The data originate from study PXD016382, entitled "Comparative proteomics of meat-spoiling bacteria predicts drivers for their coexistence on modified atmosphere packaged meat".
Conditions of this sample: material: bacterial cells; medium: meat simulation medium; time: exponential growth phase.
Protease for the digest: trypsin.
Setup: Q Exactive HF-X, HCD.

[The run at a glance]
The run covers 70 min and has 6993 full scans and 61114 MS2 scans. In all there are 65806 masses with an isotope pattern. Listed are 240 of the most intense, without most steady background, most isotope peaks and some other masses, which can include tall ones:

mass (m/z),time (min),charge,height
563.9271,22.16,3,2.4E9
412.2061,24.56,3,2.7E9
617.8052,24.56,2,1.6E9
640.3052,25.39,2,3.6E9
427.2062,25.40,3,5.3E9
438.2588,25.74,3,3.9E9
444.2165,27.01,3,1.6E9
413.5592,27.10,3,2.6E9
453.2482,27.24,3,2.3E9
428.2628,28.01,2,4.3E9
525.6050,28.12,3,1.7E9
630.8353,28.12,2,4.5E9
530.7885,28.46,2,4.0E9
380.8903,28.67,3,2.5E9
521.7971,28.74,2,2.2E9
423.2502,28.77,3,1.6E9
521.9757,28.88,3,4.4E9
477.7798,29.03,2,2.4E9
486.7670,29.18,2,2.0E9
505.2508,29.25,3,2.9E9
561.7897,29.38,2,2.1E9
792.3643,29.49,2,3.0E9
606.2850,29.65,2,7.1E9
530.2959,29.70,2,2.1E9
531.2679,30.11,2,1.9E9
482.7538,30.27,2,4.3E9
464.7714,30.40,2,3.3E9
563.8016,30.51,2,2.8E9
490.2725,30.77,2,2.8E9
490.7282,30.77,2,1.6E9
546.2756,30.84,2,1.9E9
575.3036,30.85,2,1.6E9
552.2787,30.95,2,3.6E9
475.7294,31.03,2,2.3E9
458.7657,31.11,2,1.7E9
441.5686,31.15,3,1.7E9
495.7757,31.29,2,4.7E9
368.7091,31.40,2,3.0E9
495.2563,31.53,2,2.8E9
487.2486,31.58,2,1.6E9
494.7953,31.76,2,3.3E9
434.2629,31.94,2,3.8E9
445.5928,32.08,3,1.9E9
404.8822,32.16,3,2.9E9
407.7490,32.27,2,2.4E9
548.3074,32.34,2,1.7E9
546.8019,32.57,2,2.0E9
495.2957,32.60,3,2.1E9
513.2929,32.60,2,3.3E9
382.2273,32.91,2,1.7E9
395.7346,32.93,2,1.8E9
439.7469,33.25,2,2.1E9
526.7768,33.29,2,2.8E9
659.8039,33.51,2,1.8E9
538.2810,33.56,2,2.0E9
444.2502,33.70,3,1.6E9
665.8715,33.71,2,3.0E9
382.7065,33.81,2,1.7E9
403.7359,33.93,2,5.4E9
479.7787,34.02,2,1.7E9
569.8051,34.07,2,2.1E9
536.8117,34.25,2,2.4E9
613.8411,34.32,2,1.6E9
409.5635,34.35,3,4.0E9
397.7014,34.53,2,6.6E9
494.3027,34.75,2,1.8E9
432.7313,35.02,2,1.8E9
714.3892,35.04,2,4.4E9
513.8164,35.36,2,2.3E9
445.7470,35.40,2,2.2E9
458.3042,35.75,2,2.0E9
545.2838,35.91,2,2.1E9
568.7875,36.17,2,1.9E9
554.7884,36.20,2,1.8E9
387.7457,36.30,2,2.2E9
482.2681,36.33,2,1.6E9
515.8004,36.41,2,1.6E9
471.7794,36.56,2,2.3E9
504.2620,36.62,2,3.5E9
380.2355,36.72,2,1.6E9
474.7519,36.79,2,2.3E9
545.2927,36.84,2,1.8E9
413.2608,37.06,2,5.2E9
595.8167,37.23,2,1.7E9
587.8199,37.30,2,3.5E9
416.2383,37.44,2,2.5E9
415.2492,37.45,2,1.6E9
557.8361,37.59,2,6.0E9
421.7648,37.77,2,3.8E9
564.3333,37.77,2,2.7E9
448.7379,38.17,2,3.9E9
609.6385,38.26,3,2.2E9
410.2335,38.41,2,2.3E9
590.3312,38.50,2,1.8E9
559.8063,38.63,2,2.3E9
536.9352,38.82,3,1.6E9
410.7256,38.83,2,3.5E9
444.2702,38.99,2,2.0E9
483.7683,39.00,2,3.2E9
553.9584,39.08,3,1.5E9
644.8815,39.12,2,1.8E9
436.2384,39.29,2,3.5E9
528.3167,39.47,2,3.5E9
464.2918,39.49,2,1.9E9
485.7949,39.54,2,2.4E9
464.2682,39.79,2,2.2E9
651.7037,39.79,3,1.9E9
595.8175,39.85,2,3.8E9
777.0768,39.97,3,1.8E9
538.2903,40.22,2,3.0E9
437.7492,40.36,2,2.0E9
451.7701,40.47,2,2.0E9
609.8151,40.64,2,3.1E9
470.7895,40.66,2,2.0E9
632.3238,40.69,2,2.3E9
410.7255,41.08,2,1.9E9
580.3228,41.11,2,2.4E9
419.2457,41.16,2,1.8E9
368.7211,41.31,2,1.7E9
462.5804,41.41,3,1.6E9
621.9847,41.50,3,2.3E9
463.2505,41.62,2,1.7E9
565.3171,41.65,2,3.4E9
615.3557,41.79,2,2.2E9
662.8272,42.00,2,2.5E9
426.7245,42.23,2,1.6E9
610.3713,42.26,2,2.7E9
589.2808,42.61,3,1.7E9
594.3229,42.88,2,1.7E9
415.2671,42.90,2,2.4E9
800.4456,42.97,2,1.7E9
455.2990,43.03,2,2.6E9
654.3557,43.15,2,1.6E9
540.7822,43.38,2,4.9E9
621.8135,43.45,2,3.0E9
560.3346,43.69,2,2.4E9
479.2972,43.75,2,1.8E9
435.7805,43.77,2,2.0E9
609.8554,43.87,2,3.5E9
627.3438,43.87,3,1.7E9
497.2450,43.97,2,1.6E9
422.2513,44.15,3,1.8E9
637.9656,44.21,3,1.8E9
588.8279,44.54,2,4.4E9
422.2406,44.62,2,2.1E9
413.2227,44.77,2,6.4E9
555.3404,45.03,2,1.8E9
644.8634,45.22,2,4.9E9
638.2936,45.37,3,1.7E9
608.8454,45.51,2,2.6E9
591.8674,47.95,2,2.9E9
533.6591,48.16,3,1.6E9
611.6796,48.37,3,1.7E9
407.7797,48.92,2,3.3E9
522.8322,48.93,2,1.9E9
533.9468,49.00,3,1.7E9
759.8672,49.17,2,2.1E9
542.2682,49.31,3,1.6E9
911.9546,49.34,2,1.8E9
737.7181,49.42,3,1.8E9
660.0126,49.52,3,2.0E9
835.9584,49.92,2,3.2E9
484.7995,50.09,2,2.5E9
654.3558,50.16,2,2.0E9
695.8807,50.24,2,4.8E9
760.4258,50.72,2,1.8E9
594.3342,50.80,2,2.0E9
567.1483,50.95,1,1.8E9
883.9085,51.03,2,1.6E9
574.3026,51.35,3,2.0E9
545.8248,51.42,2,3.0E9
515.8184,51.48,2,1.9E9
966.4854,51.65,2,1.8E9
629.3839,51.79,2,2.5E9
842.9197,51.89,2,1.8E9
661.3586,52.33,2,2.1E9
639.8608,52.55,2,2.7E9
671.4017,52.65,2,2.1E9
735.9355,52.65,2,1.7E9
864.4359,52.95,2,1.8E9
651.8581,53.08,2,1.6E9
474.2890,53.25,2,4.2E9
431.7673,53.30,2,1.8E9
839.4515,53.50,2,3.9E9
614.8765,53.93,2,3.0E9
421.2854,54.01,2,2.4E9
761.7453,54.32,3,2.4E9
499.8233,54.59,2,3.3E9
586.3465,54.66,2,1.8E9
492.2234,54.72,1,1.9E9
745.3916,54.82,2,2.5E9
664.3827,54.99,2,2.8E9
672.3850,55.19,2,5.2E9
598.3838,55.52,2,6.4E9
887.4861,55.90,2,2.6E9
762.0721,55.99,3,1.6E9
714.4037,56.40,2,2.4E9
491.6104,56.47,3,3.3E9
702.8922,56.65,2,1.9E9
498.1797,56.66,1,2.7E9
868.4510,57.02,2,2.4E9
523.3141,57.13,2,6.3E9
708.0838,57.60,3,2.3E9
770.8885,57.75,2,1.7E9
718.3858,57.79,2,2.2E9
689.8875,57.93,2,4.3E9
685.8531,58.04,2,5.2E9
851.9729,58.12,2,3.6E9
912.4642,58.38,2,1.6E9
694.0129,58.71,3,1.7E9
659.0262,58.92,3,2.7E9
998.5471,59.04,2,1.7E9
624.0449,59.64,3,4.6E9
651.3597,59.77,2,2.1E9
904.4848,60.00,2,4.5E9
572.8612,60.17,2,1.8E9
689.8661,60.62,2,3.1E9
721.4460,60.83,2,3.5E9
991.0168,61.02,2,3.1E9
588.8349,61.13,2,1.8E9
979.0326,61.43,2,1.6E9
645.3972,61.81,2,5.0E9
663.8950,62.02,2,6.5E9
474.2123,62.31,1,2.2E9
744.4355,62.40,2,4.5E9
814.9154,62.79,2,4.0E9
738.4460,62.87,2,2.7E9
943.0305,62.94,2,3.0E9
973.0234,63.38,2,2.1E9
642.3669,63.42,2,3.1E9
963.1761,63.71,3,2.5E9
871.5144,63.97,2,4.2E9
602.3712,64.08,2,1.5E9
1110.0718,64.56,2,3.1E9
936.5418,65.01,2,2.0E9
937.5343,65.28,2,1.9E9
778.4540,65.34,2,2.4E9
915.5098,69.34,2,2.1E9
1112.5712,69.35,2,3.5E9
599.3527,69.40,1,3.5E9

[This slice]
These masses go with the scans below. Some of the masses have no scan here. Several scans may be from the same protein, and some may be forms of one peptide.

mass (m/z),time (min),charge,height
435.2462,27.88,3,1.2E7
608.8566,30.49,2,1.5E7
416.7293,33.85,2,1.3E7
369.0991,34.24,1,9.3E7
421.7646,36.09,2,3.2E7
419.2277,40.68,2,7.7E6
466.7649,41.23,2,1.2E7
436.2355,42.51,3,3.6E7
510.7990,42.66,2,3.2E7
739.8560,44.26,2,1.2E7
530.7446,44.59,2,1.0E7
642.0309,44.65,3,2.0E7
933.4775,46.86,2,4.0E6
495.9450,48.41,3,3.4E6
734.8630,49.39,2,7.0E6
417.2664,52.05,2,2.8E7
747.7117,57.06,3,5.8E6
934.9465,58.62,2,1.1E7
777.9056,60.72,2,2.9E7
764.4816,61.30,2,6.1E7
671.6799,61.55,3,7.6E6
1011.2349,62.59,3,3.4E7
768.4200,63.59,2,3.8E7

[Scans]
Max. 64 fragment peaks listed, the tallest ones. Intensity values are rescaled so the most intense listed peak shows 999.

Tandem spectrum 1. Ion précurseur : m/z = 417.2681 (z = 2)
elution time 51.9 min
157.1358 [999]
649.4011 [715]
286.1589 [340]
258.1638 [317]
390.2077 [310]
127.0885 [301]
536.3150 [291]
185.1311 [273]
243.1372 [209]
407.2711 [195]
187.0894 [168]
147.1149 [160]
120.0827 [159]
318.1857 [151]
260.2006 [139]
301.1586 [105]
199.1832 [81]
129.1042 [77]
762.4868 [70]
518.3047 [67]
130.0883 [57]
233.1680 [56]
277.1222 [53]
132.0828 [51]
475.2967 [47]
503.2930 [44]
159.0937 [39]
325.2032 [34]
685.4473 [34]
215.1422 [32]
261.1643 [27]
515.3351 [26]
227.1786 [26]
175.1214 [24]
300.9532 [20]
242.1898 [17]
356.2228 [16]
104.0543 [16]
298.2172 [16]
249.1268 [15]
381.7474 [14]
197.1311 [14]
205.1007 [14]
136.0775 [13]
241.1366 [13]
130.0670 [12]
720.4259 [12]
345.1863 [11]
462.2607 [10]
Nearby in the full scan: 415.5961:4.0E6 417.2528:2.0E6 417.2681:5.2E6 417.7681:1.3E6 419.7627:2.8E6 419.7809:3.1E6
Peptide: ALIEFIK (99%)
Interpreted peaks: 157.14 (a2+), 649.40 (y5+), 390.21 (internal IEF), 536.32 (y4+), 185.13 (b2+), 243.14 (internal IE), 407.27 (y3+), 147.11 (y1+), 120.08 (immonium F), 260.20 (y2+), 199.18 (internal LI-CO), 129.10 (y1-H2O+), 762.49 (y6+), 518.30 (y4-H2O+), 130.09 (y1-NH3+), 233.17 (internal FI-CO), 277.12 (internal EF), 503.29 (internal LIEF), 325.20 (y5++), 215.14 (internal IE-CO), 261.16 (internal FI), 227.18 (internal LI), 242.19 (y2-H2O+), 356.22 (internal LIE), 298.22 (b3+), 249.13 (internal EF-CO), 381.75 (y6++)

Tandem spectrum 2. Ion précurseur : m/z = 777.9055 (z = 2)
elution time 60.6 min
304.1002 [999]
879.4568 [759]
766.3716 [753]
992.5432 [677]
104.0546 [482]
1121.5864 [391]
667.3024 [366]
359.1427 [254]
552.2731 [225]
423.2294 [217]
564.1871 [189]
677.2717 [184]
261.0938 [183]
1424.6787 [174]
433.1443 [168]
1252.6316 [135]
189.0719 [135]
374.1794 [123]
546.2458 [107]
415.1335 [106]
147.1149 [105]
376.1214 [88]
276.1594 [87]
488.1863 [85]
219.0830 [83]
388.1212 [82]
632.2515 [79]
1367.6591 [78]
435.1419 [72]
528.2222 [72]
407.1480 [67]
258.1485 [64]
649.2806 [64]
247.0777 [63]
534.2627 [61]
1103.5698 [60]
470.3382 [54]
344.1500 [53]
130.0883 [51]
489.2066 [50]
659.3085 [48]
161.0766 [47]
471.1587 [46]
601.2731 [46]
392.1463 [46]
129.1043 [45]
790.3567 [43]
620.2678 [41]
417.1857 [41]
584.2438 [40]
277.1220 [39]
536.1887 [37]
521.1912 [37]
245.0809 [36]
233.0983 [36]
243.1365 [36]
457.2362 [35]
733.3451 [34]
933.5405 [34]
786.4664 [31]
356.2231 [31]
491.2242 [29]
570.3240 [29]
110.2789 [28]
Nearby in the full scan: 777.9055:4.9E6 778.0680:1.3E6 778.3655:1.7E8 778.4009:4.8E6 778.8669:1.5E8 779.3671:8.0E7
Peptide: SMQQFFGQMPLLK (90%)
Interpreted peaks: 104.05 (immonium M), 147.11 (y1+), 219.08 (b2+), 470.34 (y4+), 130.09 (y1-NH3+), 129.10 (y1-H2O+), 933.54 (y8+), 786.47 (y7+)
Another precursor seems to contribute: MGDMELIVDEFEK, charge 2, m/z 778.37; its peaks: 189.07 (b2+), 276.16 (y2+), 304.10 (b3+), 423.23 (y3+), 435.14 (b4+), 552.27 (y4+), 564.19 (b5+), 667.30 (y5+), 677.27 (b6+), 766.37 (y6+), 790.36 (b7+), 879.46 (y7+), 992.54 (y8+), 1121.59 (y9+), 1252.63 (y10+), 1367.66 (y11+), 1424.68 (y12+)

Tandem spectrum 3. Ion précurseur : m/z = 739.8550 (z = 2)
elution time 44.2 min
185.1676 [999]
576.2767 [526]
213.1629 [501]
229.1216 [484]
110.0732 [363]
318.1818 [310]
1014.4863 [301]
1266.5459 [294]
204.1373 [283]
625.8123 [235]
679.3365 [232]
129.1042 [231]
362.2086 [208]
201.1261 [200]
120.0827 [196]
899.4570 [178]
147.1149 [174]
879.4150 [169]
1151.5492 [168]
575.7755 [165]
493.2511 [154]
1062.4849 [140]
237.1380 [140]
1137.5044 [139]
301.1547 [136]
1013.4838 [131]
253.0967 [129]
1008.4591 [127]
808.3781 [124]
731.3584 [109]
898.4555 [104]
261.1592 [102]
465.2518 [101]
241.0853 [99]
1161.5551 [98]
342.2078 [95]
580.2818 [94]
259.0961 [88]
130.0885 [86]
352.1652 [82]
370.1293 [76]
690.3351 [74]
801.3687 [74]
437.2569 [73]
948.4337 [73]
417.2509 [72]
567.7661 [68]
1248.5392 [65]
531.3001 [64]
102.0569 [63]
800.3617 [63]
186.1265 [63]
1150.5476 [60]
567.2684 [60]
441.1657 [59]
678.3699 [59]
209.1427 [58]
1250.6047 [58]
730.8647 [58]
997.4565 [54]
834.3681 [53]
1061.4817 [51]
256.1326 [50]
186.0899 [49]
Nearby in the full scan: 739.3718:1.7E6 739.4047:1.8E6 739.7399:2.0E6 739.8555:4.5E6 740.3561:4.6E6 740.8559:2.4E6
Peptide: LVEEEAEWMTNK (99%)
Interpreted peaks: 185.17 (a2+), 213.16 (b2+), 1266.55 (y10+), 679.34 (y5+), 129.10 (y1-H2O+), 362.21 (y3+), 147.11 (y1+), 879.42 (y7+), 493.25 (y4+), 1137.50 (y9+), 1008.46 (y8+), 808.38 (y6+), 261.16 (y2+), 342.21 (b3+), 130.09 (y1-NH3+), 1248.54 (y10-H2O+), 102.06 (immonium E)

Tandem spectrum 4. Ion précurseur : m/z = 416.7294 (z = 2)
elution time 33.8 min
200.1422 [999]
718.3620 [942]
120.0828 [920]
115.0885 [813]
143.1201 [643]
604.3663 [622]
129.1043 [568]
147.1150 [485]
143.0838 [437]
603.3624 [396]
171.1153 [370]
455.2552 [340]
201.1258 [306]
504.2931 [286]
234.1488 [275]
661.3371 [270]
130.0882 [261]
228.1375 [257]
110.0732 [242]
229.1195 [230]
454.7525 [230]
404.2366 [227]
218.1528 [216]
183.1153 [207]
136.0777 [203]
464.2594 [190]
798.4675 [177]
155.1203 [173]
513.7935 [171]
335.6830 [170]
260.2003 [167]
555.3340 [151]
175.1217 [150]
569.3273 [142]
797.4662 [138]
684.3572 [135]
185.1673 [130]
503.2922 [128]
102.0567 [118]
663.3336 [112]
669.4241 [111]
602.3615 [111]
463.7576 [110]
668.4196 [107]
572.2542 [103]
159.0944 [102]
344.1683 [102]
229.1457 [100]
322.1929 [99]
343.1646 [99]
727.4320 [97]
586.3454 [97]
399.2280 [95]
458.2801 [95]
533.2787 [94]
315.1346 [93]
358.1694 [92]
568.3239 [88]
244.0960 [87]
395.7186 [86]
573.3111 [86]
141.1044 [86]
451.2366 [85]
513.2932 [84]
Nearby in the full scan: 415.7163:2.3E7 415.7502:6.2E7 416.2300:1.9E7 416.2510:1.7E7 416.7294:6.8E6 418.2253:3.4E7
Peptide: LGGAEWAK selected as M+1 (99%)
Interpreted peaks: 200.14 (a3+), 718.36 (y7+), 143.12 (a2+), 129.10 (y1-H2O+), 147.12 (y1+), 171.12 (b2+), 201.13 (y2-NH3+), 661.34 (y6+), 130.09 (y1-NH3+), 228.14 (b3+), 404.24 (y3+), 218.15 (y2+), 102.06 (immonium E), 159.09 (immonium W), 533.28 (y4+), 315.13 (internal GGAE)

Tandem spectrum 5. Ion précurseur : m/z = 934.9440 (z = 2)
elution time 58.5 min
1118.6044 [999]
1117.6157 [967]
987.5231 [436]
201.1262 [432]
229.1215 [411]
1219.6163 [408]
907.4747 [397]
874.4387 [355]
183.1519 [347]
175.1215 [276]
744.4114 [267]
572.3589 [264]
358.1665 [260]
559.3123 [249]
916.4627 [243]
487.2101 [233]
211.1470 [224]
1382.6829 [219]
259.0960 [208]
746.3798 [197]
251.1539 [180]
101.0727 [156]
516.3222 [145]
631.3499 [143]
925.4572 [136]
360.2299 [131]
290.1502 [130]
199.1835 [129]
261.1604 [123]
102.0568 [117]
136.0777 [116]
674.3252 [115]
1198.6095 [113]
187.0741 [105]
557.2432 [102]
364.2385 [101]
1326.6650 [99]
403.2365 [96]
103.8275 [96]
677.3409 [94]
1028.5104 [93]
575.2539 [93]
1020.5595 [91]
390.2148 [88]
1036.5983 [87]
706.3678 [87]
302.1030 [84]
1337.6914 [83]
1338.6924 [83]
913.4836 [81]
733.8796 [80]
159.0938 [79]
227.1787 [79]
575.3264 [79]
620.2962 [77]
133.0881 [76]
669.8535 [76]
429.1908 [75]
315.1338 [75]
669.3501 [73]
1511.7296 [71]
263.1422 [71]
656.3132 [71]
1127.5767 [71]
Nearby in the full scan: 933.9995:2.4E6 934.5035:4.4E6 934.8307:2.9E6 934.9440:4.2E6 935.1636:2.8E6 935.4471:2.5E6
Peptide: DLEEYTMLQDDLIDR (99%)
Interpreted peaks: 987.52 (y8+), 201.13 (a2+), 229.12 (b2+), 1219.62 (y10+), 874.44 (y7+), 175.12 (y1+), 358.17 (b3+), 487.21 (b4+), 1382.68 (y11+), 746.38 (y6+), 101.07 (immonium Q), 516.32 (y4+), 631.35 (y5+), 290.15 (y2+), 102.06 (immonium E), 136.08 (immonium Y), 403.24 (y3+), 1511.73 (y12+)

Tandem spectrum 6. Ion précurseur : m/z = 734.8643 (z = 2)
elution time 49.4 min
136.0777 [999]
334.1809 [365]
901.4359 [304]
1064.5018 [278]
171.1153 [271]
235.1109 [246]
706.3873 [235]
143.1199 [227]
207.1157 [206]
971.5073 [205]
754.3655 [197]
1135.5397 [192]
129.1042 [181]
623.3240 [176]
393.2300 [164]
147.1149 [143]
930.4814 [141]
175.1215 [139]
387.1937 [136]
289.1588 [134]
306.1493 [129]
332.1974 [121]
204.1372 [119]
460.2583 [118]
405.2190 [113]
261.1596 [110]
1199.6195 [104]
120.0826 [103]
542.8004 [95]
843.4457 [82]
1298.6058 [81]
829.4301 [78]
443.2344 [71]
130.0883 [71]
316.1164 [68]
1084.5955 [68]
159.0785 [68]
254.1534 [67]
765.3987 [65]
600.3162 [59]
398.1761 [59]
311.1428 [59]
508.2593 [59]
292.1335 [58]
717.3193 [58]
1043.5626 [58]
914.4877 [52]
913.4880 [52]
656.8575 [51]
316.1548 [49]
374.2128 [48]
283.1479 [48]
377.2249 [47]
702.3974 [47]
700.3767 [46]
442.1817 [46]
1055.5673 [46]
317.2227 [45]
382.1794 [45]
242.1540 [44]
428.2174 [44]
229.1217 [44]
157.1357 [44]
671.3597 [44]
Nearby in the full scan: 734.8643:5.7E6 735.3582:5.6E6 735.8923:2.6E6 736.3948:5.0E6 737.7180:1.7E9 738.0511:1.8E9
Peptide: VAYAYFMYQANK (99%)
Interpreted peaks: 136.08 (immonium Y), 334.18 (b3+), 901.44 (y7+), 1064.50 (y8+), 171.12 (b2+), 235.11 (internal AY), 143.12 (a2+), 207.12 (internal AY-CO), 754.37 (y6+), 1135.54 (y9+), 129.10 (y1-H2O+), 623.32 (y5+), 147.11 (y1+), 306.15 (internal AYA), 332.20 (y3+), 460.26 (y4+), 405.22 (b4+), 261.16 (y2+), 120.08 (immonium F), 1298.61 (y10+), 443.23 (y4-NH3+), 130.09 (y1-NH3+), 398.18 (internal YAY), 311.14 (internal YF), 292.13 (internal YQ), 283.15 (internal YF-CO), 377.22 (a4+), 382.18 (internal AYF)

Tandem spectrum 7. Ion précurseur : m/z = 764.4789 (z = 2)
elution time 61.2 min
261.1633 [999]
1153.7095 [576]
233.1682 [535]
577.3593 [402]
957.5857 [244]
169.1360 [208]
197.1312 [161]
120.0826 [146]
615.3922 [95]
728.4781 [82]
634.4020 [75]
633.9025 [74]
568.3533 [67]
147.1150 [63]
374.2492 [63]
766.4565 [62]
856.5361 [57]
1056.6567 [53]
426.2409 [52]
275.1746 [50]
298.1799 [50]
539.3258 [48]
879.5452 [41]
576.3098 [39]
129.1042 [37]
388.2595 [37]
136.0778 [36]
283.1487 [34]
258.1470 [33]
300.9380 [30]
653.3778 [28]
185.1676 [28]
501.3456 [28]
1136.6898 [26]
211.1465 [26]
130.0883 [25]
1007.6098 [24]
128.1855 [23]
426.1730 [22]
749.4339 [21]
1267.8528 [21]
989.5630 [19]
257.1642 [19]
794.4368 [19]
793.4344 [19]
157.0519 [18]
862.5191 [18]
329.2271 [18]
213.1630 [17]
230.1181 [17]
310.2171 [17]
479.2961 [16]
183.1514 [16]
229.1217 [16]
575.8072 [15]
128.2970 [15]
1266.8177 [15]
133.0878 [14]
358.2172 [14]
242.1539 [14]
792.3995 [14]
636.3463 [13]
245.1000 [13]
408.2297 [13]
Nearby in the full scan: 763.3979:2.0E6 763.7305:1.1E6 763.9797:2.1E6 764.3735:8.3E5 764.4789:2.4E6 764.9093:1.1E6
Peptide: LFIPVTQINLLQK selected as M+1 (98%)
Interpreted peaks: 261.16 (b2+), 1153.71 (y10+), 233.17 (a2+), 577.36 (y10++), 957.59 (y8+), 169.14 (internal PV-CO), 197.13 (internal PV), 120.08 (immonium F), 615.39 (y5+), 728.48 (y6+), 634.40 (y11++ 13C), 633.90 (y11++), 568.35 (y10-H2O++), 147.12 (y1+), 374.25 (b3+), 856.54 (y7+), 1056.66 (y9+), 426.24 (internal PVTQ), 275.17 (y2+), 298.18 (internal PVT), 539.33 (internal PVTQI), 129.10 (y1-H2O+), 388.26 (y3+), 258.15 (y2-NH3+), 501.35 (y4+), 1136.69 (y10-NH3+), 211.15 (internal IP), 130.09 (y1-NH3+), 257.16 (y2-H2O+), 230.12 (internal TQ), 310.22 (internal IPV), 479.30 (y8++), 183.15 (internal IP-CO), 358.22 (internal FIP), 242.15 (internal QI)

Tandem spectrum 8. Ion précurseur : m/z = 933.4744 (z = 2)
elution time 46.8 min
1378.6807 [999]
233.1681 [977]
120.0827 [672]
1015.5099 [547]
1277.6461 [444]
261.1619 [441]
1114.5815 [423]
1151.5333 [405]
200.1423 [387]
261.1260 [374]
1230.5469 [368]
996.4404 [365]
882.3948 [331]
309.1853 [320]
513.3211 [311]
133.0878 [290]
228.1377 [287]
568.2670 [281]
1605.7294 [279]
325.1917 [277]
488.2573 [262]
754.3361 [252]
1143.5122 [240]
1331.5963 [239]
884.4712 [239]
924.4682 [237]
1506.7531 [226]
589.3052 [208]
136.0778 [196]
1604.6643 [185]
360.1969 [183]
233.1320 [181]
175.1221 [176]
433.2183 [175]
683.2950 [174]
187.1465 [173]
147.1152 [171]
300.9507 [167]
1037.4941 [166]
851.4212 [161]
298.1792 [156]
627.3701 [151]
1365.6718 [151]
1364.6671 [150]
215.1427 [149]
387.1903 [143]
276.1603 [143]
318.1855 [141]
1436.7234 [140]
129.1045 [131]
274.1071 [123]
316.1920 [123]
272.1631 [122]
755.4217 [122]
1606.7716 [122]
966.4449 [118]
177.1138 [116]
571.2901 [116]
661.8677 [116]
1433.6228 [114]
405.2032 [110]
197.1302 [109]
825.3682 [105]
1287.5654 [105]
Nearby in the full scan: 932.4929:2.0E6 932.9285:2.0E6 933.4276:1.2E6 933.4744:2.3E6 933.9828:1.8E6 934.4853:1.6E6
Peptide: YPVQTYVMEQNPGAIR (99%)
Interpreted peaks: 1378.68 (y12+), 1015.51 (y9+), 1277.65 (y11+), 1114.58 (y10+), 261.13 (b2+), 513.32 (y5+), 325.19 (internal PVQ), 488.26 (b4+), 884.47 (y8+), 924.47 (precursor-H2O++), 1506.75 (y13+), 589.31 (b5+), 136.08 (immonium Y), 360.20 (b3+), 233.13 (a2+), 175.12 (y1+), 627.37 (y6+), 755.42 (y7+), 571.29 (b5-H2O+)
Another precursor seems to contribute: FLGDTTSFNGAADYEEK, charge 2, m/z 932.93; its peaks: 147.12 (y1+), 261.16 (b2+), 276.16 (y2+), 318.19 (b3+), 405.20 (y3+), 568.27 (y4+), 683.30 (y5+), 754.34 (y6+), 825.37 (y7+), 882.39 (y8+), 996.44 (y9+), 1143.51 (y10+), 1230.55 (y11+), 1331.60 (y12+)

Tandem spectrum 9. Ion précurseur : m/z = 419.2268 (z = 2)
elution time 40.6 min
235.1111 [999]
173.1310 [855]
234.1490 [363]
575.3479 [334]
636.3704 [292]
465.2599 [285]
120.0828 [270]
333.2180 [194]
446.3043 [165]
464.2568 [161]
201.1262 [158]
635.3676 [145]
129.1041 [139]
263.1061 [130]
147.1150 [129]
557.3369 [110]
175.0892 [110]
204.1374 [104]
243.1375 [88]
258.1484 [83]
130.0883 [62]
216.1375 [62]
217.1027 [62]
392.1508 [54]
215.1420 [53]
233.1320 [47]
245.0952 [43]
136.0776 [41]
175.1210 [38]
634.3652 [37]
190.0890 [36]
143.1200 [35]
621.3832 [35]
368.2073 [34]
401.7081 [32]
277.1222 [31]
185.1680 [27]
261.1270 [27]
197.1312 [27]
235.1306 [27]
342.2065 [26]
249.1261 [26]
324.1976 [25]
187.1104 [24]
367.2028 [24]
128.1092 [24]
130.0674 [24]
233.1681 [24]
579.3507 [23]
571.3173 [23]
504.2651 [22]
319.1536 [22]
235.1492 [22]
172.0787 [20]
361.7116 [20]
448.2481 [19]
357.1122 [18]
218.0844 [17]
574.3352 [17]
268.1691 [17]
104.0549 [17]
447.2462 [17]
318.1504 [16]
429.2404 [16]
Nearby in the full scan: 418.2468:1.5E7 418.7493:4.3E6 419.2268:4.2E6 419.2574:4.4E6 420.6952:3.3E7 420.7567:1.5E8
Peptide: DFEIVSK (99%)
Interpreted peaks: 235.11 (a2+), 234.15 (y2+), 575.35 (y5+), 120.08 (immonium F), 333.22 (y3+), 446.30 (y4+), 129.10 (y1-H2O+), 263.11 (b2+), 147.12 (y1+), 557.34 (y5-H2O+), 243.14 (internal EI), 130.09 (y1-NH3+), 216.14 (y2-H2O+), 392.15 (b3+), 215.14 (y4-NH3++), 245.10 (b2-H2O+), 277.12 (internal FE), 342.21 (internal EIV), 249.13 (internal FE-CO), 324.20 (internal EIV-H2O), 187.11 (internal VS), 361.71 (y6++), 429.24 (internal EIVS)
Another precursor seems to contribute: SLGLPYGK, charge 2, m/z 417.75; its peaks: 201.13 (b2+), 204.14 (y2+), 258.15 (b3+), 367.20 (y3+), 464.26 (y4+), 634.37 (y6+)

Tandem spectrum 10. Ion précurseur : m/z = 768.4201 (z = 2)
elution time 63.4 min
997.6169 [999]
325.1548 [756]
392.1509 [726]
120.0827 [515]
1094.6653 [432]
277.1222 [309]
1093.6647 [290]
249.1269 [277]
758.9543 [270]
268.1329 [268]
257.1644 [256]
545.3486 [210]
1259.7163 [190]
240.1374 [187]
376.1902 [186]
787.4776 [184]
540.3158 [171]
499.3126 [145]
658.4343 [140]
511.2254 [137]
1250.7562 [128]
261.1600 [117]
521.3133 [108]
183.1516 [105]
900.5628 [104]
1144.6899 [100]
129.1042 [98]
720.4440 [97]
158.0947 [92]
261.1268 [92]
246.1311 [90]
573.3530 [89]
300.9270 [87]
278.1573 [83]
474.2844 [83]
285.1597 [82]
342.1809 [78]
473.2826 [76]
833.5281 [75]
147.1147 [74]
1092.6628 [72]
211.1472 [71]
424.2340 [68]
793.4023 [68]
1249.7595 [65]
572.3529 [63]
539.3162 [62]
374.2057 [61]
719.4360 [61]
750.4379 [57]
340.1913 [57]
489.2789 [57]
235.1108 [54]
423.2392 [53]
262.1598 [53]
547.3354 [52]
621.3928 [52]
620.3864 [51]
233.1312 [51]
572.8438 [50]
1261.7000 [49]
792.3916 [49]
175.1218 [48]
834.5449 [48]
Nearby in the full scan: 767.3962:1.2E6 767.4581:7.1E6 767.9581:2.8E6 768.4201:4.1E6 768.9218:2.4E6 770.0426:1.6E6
Peptide: FEDFPIEIGLLSR (99%)
Interpreted peaks: 997.62 (y9+), 392.15 (b3+), 120.08 (immonium F), 277.12 (b2+), 249.13 (a2+), 545.35 (y5+), 1259.72 (y11+), 787.48 (y7+), 499.31 (y9++), 658.43 (y6+), 183.15 (internal PI-CO), 900.56 (y8+), 1144.69 (y10+), 158.09 (y1-NH3+), 211.15 (internal PI), 340.19 (internal PIE), 572.84 (y10++), 175.12 (y1+)

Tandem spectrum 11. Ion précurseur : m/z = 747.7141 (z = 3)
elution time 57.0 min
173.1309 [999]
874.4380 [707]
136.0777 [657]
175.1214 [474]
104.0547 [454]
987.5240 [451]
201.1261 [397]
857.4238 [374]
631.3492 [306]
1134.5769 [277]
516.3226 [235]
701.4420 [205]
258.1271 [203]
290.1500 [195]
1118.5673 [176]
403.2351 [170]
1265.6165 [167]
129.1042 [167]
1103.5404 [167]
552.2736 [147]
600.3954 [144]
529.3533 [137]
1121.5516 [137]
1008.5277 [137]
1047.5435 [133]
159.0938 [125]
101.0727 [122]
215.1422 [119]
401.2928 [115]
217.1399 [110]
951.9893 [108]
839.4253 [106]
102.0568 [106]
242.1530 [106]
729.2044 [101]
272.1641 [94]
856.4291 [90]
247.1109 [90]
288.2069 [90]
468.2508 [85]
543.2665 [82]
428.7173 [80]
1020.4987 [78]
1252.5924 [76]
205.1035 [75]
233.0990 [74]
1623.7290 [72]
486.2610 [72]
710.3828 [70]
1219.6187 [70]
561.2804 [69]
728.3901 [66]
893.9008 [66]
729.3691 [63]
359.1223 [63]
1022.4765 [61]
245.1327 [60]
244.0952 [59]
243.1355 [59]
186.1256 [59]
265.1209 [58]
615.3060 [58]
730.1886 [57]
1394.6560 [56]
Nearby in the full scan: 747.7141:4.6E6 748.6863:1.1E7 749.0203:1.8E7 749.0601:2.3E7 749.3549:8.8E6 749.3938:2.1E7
Peptide: ELKDLEEYTMLQDDLIDR selected as M+2 (99%)
Interpreted peaks: 874.44 (y7+), 136.08 (immonium Y), 175.12 (y1+), 104.05 (immonium M), 987.52 (y8+), 631.35 (y5+), 516.32 (y4+), 290.15 (y2+), 1118.57 (y9+), 403.24 (y3+), 1103.54 (b9-H2O+), 552.27 (b9-H2O++), 1121.55 (b9+), 101.07 (immonium Q), 215.14 (a2+), 217.14 (internal ML-CO), 839.43 (b7-H2O+), 102.06 (a1+), 242.15 (internal LQ), 856.43 (y7-H2O+), 247.11 (internal YT-H2O), 468.25 (b4-H2O+), 428.72 (y7-H2O++), 1020.50 (b8+), 1252.59 (b10+), 205.10 (internal TM-CO), 233.10 (internal TM), 1623.73 (y13-NH3+), 486.26 (b4+), 710.38 (b6-H2O+), 1219.62 (y10+), 561.28 (b9++), 728.39 (b6+), 359.12 (internal QDD), 245.13 (internal ML), 244.10 (internal QD), 243.14 (b2+), 265.12 (internal YT)

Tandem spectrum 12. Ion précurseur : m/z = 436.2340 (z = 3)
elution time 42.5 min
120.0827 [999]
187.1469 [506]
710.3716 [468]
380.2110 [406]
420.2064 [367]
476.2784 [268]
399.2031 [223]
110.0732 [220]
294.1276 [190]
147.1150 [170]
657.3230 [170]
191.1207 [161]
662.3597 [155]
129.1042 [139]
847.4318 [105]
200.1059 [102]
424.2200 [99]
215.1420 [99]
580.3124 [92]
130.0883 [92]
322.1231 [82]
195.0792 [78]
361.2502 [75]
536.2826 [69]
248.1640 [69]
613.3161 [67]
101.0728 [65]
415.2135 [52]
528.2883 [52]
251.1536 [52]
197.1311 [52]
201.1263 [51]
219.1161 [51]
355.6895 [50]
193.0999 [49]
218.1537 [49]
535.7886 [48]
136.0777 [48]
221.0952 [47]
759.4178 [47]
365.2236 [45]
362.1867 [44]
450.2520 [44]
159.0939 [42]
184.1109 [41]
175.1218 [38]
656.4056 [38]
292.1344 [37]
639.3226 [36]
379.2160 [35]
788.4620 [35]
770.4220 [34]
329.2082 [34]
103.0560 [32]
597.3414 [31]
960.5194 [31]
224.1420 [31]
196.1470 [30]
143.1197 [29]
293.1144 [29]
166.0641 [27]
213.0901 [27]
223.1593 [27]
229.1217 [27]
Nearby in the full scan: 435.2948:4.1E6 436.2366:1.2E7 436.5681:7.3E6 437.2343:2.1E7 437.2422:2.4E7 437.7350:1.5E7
Peptide: FAQIHPFQYR (99%)
Interpreted peaks: 120.08 (immonium F), 710.37 (y5+), 110.07 (immonium H), 191.12 (a2+), 847.43 (y6+), 424.22 (y6++), 580.31 (y9++), 536.28 (y8-NH3++), 613.32 (y4+), 101.07 (immonium Q), 219.12 (b2+), 355.69 (y5++), 136.08 (immonium Y), 450.25 (internal AQIH), 175.12 (y1+), 379.22 (internal QIH), 960.52 (y7+)
Another precursor seems to contribute: NPWDLTK, charge 2, m/z 437.23; its peaks: 147.12 (y1+), 248.16 (y2+), 361.25 (y3+), 476.28 (y4+), 662.36 (y5+), 759.42 (y6+)

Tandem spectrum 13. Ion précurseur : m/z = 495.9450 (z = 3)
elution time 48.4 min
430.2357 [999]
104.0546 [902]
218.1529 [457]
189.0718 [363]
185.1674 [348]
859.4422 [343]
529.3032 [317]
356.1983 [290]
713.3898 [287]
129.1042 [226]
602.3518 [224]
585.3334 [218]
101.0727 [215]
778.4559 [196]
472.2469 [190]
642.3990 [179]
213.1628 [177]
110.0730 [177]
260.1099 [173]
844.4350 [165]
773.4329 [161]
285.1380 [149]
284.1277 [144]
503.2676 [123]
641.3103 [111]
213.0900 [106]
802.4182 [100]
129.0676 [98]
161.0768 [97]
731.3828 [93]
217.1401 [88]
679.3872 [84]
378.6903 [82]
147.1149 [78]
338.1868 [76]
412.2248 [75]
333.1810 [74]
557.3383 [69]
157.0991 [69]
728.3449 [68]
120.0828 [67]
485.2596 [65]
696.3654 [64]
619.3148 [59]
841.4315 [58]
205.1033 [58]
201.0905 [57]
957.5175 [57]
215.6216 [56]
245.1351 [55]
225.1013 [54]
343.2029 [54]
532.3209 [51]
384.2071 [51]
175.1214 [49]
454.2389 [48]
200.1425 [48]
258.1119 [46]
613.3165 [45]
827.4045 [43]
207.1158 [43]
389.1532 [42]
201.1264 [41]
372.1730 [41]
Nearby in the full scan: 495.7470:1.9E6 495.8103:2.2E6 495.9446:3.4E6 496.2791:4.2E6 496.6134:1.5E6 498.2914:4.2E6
Peptide: KVDELQMLVPDAK (99%)
Interpreted peaks: 430.24 (y4+), 104.05 (immonium M), 218.15 (y2+), 185.17 (internal LV-CO), 529.30 (y5+), 713.39 (b6+), 129.10 (y1-H2O+), 585.33 (b5+), 101.07 (immonium Q), 472.25 (b4+), 213.16 (internal LV), 260.11 (internal QM), 844.44 (b7+), 773.43 (y7+), 284.13 (internal PDA), 213.09 (internal PD), 217.14 (internal ML-CO), 147.11 (y1+), 412.22 (y4-H2O+), 333.18 (y3+), 557.34 (a5+), 696.37 (b6-NH3+), 957.52 (b8+), 215.62 (y4++), 245.14 (internal ML), 343.20 (b3+), 454.24 (b4-H2O+), 200.14 (y2-H2O+), 827.40 (b7-NH3+), 201.13 (y2-NH3+)

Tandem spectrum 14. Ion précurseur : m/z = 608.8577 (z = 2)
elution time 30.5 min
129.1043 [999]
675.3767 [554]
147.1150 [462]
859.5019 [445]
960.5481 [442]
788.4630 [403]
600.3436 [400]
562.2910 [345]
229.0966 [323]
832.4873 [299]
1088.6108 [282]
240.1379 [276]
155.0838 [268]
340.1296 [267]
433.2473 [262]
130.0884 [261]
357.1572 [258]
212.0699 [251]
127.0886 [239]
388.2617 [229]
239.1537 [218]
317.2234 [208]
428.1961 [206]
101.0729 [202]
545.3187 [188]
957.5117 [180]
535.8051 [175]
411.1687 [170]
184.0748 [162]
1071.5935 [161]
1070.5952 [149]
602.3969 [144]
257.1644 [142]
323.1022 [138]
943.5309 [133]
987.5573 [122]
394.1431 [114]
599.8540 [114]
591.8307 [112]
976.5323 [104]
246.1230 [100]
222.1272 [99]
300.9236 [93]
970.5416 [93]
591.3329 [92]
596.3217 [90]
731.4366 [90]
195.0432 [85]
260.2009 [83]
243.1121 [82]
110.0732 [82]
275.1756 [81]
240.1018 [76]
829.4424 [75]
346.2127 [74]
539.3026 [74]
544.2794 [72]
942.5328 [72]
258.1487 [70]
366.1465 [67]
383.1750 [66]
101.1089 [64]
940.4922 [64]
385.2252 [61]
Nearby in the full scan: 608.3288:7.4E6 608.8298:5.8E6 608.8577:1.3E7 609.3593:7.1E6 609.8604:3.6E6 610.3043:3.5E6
Peptide: KQQTETIAGIK (99%)
Interpreted peaks: 129.10 (y1-H2O+), 147.12 (y1+), 960.55 (y9+), 600.34 (precursor-NH3++), 832.49 (y8+), 1088.61 (y10+), 240.14 (b2-NH3+), 130.09 (y1-NH3+), 388.26 (y4+), 239.15 (b2-H2O+), 317.22 (y3+), 101.07 (immonium Q), 957.51 (b9+), 535.81 (b10++), 1071.59 (y10-NH3+), 1070.60 (b10+), 602.40 (y6+), 257.16 (b2+), 943.53 (y9-NH3+), 599.85 (precursor-H2O++), 731.44 (y7+), 260.20 (y2+), 942.53 (y9-H2O+), 101.11 (a1+), 940.49 (b9-NH3+), 385.23 (b3+)
Another precursor seems to contribute: NNQAIIESAQK, charge 2, m/z 608.33; its peaks: 229.10 (b2+), 275.18 (y2+), 346.21 (y3+), 357.16 (b3+), 428.20 (b4+), 433.25 (y4+), 562.29 (y5+), 675.38 (y6+), 788.46 (y7+), 859.50 (y8+), 987.56 (y9+)

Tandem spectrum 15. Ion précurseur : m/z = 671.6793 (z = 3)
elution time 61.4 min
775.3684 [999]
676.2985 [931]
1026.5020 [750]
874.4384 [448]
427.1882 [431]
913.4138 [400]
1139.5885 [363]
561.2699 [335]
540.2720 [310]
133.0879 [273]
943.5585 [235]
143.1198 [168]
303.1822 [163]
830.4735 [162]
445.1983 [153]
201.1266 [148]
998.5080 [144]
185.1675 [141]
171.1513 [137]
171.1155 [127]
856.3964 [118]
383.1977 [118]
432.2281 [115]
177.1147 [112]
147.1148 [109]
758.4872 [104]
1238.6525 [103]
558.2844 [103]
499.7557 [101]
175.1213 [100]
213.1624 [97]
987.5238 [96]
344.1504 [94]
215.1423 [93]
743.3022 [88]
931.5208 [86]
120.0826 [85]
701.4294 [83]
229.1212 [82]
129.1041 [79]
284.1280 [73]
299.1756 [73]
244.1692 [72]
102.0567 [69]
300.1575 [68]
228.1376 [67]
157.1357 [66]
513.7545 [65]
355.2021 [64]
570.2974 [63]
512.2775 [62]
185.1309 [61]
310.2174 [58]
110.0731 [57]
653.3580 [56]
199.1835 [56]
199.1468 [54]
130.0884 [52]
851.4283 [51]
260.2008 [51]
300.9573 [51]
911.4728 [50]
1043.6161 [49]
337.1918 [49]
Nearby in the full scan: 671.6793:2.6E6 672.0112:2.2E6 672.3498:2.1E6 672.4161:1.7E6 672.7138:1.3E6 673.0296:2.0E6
Peptide: DIDFHDLGLLVVDEEQR (99%)
Interpreted peaks: 775.37 (y6+), 676.30 (y5+), 1026.50 (b9+), 874.44 (y7+), 913.41 (b8+), 1139.59 (b10+), 561.27 (y4+), 143.12 (internal LG-CO), 303.18 (y2+), 201.13 (a2+), 998.51 (a9+), 185.17 (internal LV-CO), 171.15 (internal VV-CO), 171.12 (internal LG), 856.40 (b7+), 432.23 (y3+), 1238.65 (b11+), 175.12 (y1+), 213.16 (internal LV), 987.52 (y8+), 344.15 (b3+), 743.30 (b6+), 120.08 (immonium F), 229.12 (b2+), 102.06 (immonium E), 513.75 (b9++), 570.30 (b10++), 110.07 (immonium H), 199.15 (internal VV)

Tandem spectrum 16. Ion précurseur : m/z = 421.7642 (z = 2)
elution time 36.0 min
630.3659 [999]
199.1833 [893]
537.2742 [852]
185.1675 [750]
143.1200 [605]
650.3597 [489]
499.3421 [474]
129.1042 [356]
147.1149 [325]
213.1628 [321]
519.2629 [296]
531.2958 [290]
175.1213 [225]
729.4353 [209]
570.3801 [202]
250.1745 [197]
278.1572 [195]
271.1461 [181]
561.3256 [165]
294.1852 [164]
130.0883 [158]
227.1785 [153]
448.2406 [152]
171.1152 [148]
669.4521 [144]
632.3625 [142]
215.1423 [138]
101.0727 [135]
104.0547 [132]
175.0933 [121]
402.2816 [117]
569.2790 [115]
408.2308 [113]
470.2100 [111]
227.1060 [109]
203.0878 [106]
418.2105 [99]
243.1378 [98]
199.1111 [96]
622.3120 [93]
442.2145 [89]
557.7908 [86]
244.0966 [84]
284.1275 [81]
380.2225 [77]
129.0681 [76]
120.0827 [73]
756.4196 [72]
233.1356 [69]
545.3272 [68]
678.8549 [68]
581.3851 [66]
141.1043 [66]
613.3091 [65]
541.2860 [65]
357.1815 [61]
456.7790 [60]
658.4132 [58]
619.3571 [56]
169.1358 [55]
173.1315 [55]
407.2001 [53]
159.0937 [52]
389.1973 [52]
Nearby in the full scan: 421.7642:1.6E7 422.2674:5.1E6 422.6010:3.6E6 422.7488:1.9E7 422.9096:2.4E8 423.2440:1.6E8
Peptide: IVVLNER (98%)
Interpreted peaks: 630.37 (y5+), 185.17 (a2+), 213.16 (b2+), 531.30 (y4+), 175.12 (y1+), 729.44 (y6+), 418.21 (y3+), 357.18 (internal LNE)

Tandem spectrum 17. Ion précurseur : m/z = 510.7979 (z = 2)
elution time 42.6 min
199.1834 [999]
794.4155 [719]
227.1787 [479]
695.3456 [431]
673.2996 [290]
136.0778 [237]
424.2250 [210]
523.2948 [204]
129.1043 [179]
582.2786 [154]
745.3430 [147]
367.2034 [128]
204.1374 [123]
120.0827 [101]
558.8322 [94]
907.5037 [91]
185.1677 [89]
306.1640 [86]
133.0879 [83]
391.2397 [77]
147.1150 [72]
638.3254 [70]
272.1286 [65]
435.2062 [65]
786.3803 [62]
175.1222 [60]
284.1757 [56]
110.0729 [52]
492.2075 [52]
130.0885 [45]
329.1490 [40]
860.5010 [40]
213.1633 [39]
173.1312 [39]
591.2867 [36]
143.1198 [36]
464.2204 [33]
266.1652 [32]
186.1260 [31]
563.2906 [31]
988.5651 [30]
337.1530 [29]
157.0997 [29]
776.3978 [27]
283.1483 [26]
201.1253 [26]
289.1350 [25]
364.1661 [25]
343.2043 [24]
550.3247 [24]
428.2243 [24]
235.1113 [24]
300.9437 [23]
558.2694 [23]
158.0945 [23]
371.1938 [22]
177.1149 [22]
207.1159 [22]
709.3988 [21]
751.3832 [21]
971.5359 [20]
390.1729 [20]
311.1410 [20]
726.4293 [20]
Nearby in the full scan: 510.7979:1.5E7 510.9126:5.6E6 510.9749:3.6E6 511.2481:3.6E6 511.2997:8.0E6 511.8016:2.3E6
Peptide: LLVGDVGYGK (99%)
Interpreted peaks: 199.18 (a2+), 794.42 (y8+), 227.18 (b2+), 695.35 (y7+), 136.08 (immonium Y), 424.23 (y4+), 523.29 (y5+), 129.10 (y1-H2O+), 367.20 (y3+), 204.14 (y2+), 907.50 (y9+), 185.17 (internal LV-CO), 147.12 (y1+), 638.33 (y6+), 272.13 (internal VGD), 130.09 (y1-NH3+), 329.15 (internal GDVG), 213.16 (internal LV), 186.13 (y2-H2O+), 157.10 (internal VG), 776.40 (y8-H2O+)
Another precursor seems to contribute: TREGNDLYFEMR, charge 3, m/z 510.91; its peaks: 175.12 (y1+), 306.16 (y2+), 435.21 (y3+), 558.27 (b5+), 582.28 (y4+), 673.30 (b6+), 745.34 (y5+), 786.38 (b7+)

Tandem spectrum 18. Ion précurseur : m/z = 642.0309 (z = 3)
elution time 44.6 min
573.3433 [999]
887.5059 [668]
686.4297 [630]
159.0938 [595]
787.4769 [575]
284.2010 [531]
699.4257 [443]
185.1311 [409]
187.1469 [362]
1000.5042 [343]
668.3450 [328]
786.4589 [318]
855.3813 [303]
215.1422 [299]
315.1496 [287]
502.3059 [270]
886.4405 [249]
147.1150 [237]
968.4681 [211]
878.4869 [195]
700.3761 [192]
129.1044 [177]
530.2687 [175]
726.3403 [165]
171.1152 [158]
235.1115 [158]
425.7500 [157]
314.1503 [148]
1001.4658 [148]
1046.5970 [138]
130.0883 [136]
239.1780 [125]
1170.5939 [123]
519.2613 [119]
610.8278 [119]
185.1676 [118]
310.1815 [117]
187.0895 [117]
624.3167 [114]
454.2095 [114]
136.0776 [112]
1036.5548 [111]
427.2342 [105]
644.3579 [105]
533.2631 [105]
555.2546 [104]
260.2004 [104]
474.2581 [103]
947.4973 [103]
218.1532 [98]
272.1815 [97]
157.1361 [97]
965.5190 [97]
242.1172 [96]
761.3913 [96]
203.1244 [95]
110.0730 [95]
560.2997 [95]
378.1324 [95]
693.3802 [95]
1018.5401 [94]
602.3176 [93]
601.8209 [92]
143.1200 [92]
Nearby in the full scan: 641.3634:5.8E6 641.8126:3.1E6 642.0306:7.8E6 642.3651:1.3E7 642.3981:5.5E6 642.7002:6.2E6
Peptide: LTNTHTPISATTIANQLK (99%)
Interpreted peaks: 573.34 (y5+), 686.43 (y6+), 787.48 (y7+), 187.15 (a2+), 668.35 (b6+), 215.14 (b2+), 502.31 (y4+), 147.12 (y1+), 878.49 (b8+), 129.10 (y1-H2O+), 314.15 (internal ANQ), 1046.60 (y10+), 130.09 (y1-NH3+), 610.83 (b12-H2O++), 454.21 (internal TNTH), 1036.55 (b10+), 427.23 (internal IANQ), 260.20 (y2+), 474.26 (b9-H2O++), 965.52 (b9+), 110.07 (immonium H), 560.30 (b11-H2O++), 1018.54 (b10-H2O+)

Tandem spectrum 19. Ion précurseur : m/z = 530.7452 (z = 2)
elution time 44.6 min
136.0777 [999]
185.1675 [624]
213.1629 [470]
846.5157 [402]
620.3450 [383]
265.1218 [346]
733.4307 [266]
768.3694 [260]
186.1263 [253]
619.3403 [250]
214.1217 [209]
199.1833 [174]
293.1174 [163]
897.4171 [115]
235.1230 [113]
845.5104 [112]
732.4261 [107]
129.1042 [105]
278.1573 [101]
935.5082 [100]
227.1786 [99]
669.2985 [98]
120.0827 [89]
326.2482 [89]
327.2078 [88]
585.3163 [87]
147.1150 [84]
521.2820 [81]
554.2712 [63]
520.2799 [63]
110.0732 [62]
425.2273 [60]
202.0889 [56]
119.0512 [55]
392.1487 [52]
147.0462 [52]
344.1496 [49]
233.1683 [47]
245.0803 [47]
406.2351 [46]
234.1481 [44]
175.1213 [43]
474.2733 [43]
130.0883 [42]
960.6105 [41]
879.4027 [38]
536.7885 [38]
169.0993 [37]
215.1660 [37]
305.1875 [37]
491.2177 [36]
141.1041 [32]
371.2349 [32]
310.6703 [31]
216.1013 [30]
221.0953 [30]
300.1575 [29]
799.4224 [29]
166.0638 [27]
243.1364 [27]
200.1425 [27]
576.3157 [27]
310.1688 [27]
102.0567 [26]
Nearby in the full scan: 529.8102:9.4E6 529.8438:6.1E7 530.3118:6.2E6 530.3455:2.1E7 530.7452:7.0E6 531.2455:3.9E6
Peptide: YEVDEFMK (99%)
Interpreted peaks: 136.08 (immonium Y), 265.12 (a2+), 768.37 (y6+), 293.12 (b2+), 897.42 (y7+), 129.10 (y1-H2O+), 278.16 (y2+), 669.30 (y5+), 120.08 (immonium F), 147.12 (y1+), 554.27 (y4+), 425.23 (y3+), 392.15 (internal DEF), 344.15 (internal EVD), 130.09 (y1-NH3+), 879.40 (y7-H2O+), 491.22 (internal VDEF), 102.06 (immonium E)

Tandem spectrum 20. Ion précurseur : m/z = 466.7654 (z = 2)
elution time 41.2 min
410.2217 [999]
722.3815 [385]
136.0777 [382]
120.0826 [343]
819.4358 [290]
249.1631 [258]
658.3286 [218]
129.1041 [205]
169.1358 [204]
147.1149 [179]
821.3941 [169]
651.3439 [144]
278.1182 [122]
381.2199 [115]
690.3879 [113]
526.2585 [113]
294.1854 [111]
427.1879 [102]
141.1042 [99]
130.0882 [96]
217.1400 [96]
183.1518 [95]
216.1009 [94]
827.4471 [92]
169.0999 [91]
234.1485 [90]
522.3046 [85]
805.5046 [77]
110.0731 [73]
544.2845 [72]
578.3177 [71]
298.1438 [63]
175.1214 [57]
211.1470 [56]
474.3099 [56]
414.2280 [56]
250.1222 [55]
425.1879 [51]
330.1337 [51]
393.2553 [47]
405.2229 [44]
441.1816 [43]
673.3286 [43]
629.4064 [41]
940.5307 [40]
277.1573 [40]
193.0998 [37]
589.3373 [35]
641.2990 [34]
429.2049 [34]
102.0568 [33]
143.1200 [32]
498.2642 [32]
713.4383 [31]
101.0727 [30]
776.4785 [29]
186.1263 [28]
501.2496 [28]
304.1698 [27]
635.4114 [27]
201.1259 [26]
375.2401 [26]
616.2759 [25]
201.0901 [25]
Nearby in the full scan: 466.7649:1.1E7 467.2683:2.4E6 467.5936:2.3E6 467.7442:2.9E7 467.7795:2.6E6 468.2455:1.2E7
Peptide: LPAEEVFK (99%)
Interpreted peaks: 410.22 (y7++), 722.38 (y6+), 120.08 (immonium F), 819.44 (y7+), 129.10 (y1-H2O+), 147.11 (y1+), 651.34 (y5+), 526.26 (internal PAEEV), 294.19 (y2+), 427.19 (internal PAEE), 141.10 (internal PA-CO), 130.09 (y1-NH3+), 183.15 (a2+), 169.10 (internal PA), 522.30 (y4+), 298.14 (internal PAE), 211.15 (b2+), 330.13 (internal AEE), 393.26 (y3+), 673.33 (internal PAEEVF), 277.16 (y2-NH3+), 429.20 (internal AEEV), 102.06 (immonium E), 201.09 (internal AE)
Another precursor seems to contribute: LMSQLHTDVSLR, charge 3, m/z 467.26; its peaks: 175.12 (y1+), 375.24 (y3+), 474.31 (y4+), 589.34 (y5+), 690.39 (y6+), 827.45 (y7+), 940.53 (y8+)

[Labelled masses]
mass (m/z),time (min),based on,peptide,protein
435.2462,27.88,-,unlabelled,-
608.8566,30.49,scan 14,KQQTETIAGIK,mfd
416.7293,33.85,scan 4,LGGAEWAK selected as M+1,mfd
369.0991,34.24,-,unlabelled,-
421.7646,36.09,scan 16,IVVLNER,mfd
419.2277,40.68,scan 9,DFEIVSK,mfd
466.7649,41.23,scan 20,LPAEEVFK,mfd
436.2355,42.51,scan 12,FAQIHPFQYR,mfd
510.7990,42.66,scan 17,LLVGDVGYGK,mfd
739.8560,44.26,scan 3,LVEEEAEWMTNK,mfd
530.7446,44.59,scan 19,YEVDEFMK,Transcription repressor NadR (A0A2R7ZZI5)
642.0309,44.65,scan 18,LTNTHTPISATTIANQLK,Transcription repressor NadR (A0A2R7ZZI5)
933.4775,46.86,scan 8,YPVQTYVMEQNPGAIR,mfd
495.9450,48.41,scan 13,KVDELQMLVPDAK,mfd
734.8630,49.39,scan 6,VAYAYFMYQANK,mfd
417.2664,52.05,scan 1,ALIEFIK,mfd
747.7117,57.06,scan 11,ELKDLEEYTMLQDDLIDR selected as M+2,mfd
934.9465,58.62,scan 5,DLEEYTMLQDDLIDR,mfd
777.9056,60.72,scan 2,SMQQFFGQMPLLK,mfd
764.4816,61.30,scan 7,LFIPVTQINLLQK selected as M+1,mfd
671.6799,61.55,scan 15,DIDFHDLGLLVVDEEQR,mfd
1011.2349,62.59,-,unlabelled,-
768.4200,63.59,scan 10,FEDFPIEIGLLSR,mfd

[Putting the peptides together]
- Scans 1, 2, 3, 4, 5, 6, 7, 8, 9, 10, 11, 12, 13, 14, 15, 16, 17 and 20: 18 peptides of Transcription-repair-coupling factor (mfd, A0AAW8R9C1). These scans cover residues 321-332, 374-396, 428-434, 464-470, 540-552, 566-573, 646-655, 694-706, 711-721, 738-754, 805-820, 846-858, 930-941, 1049-1066, 1090-1096 and 1114-1121 of its 1177 residues.
- Scans 18 and 19: 2 peptides of Transcription repressor NadR (CKN69_07945, A0A2R7ZZI5). These scans cover residues 14-31 and 120-127 of its 173 residues.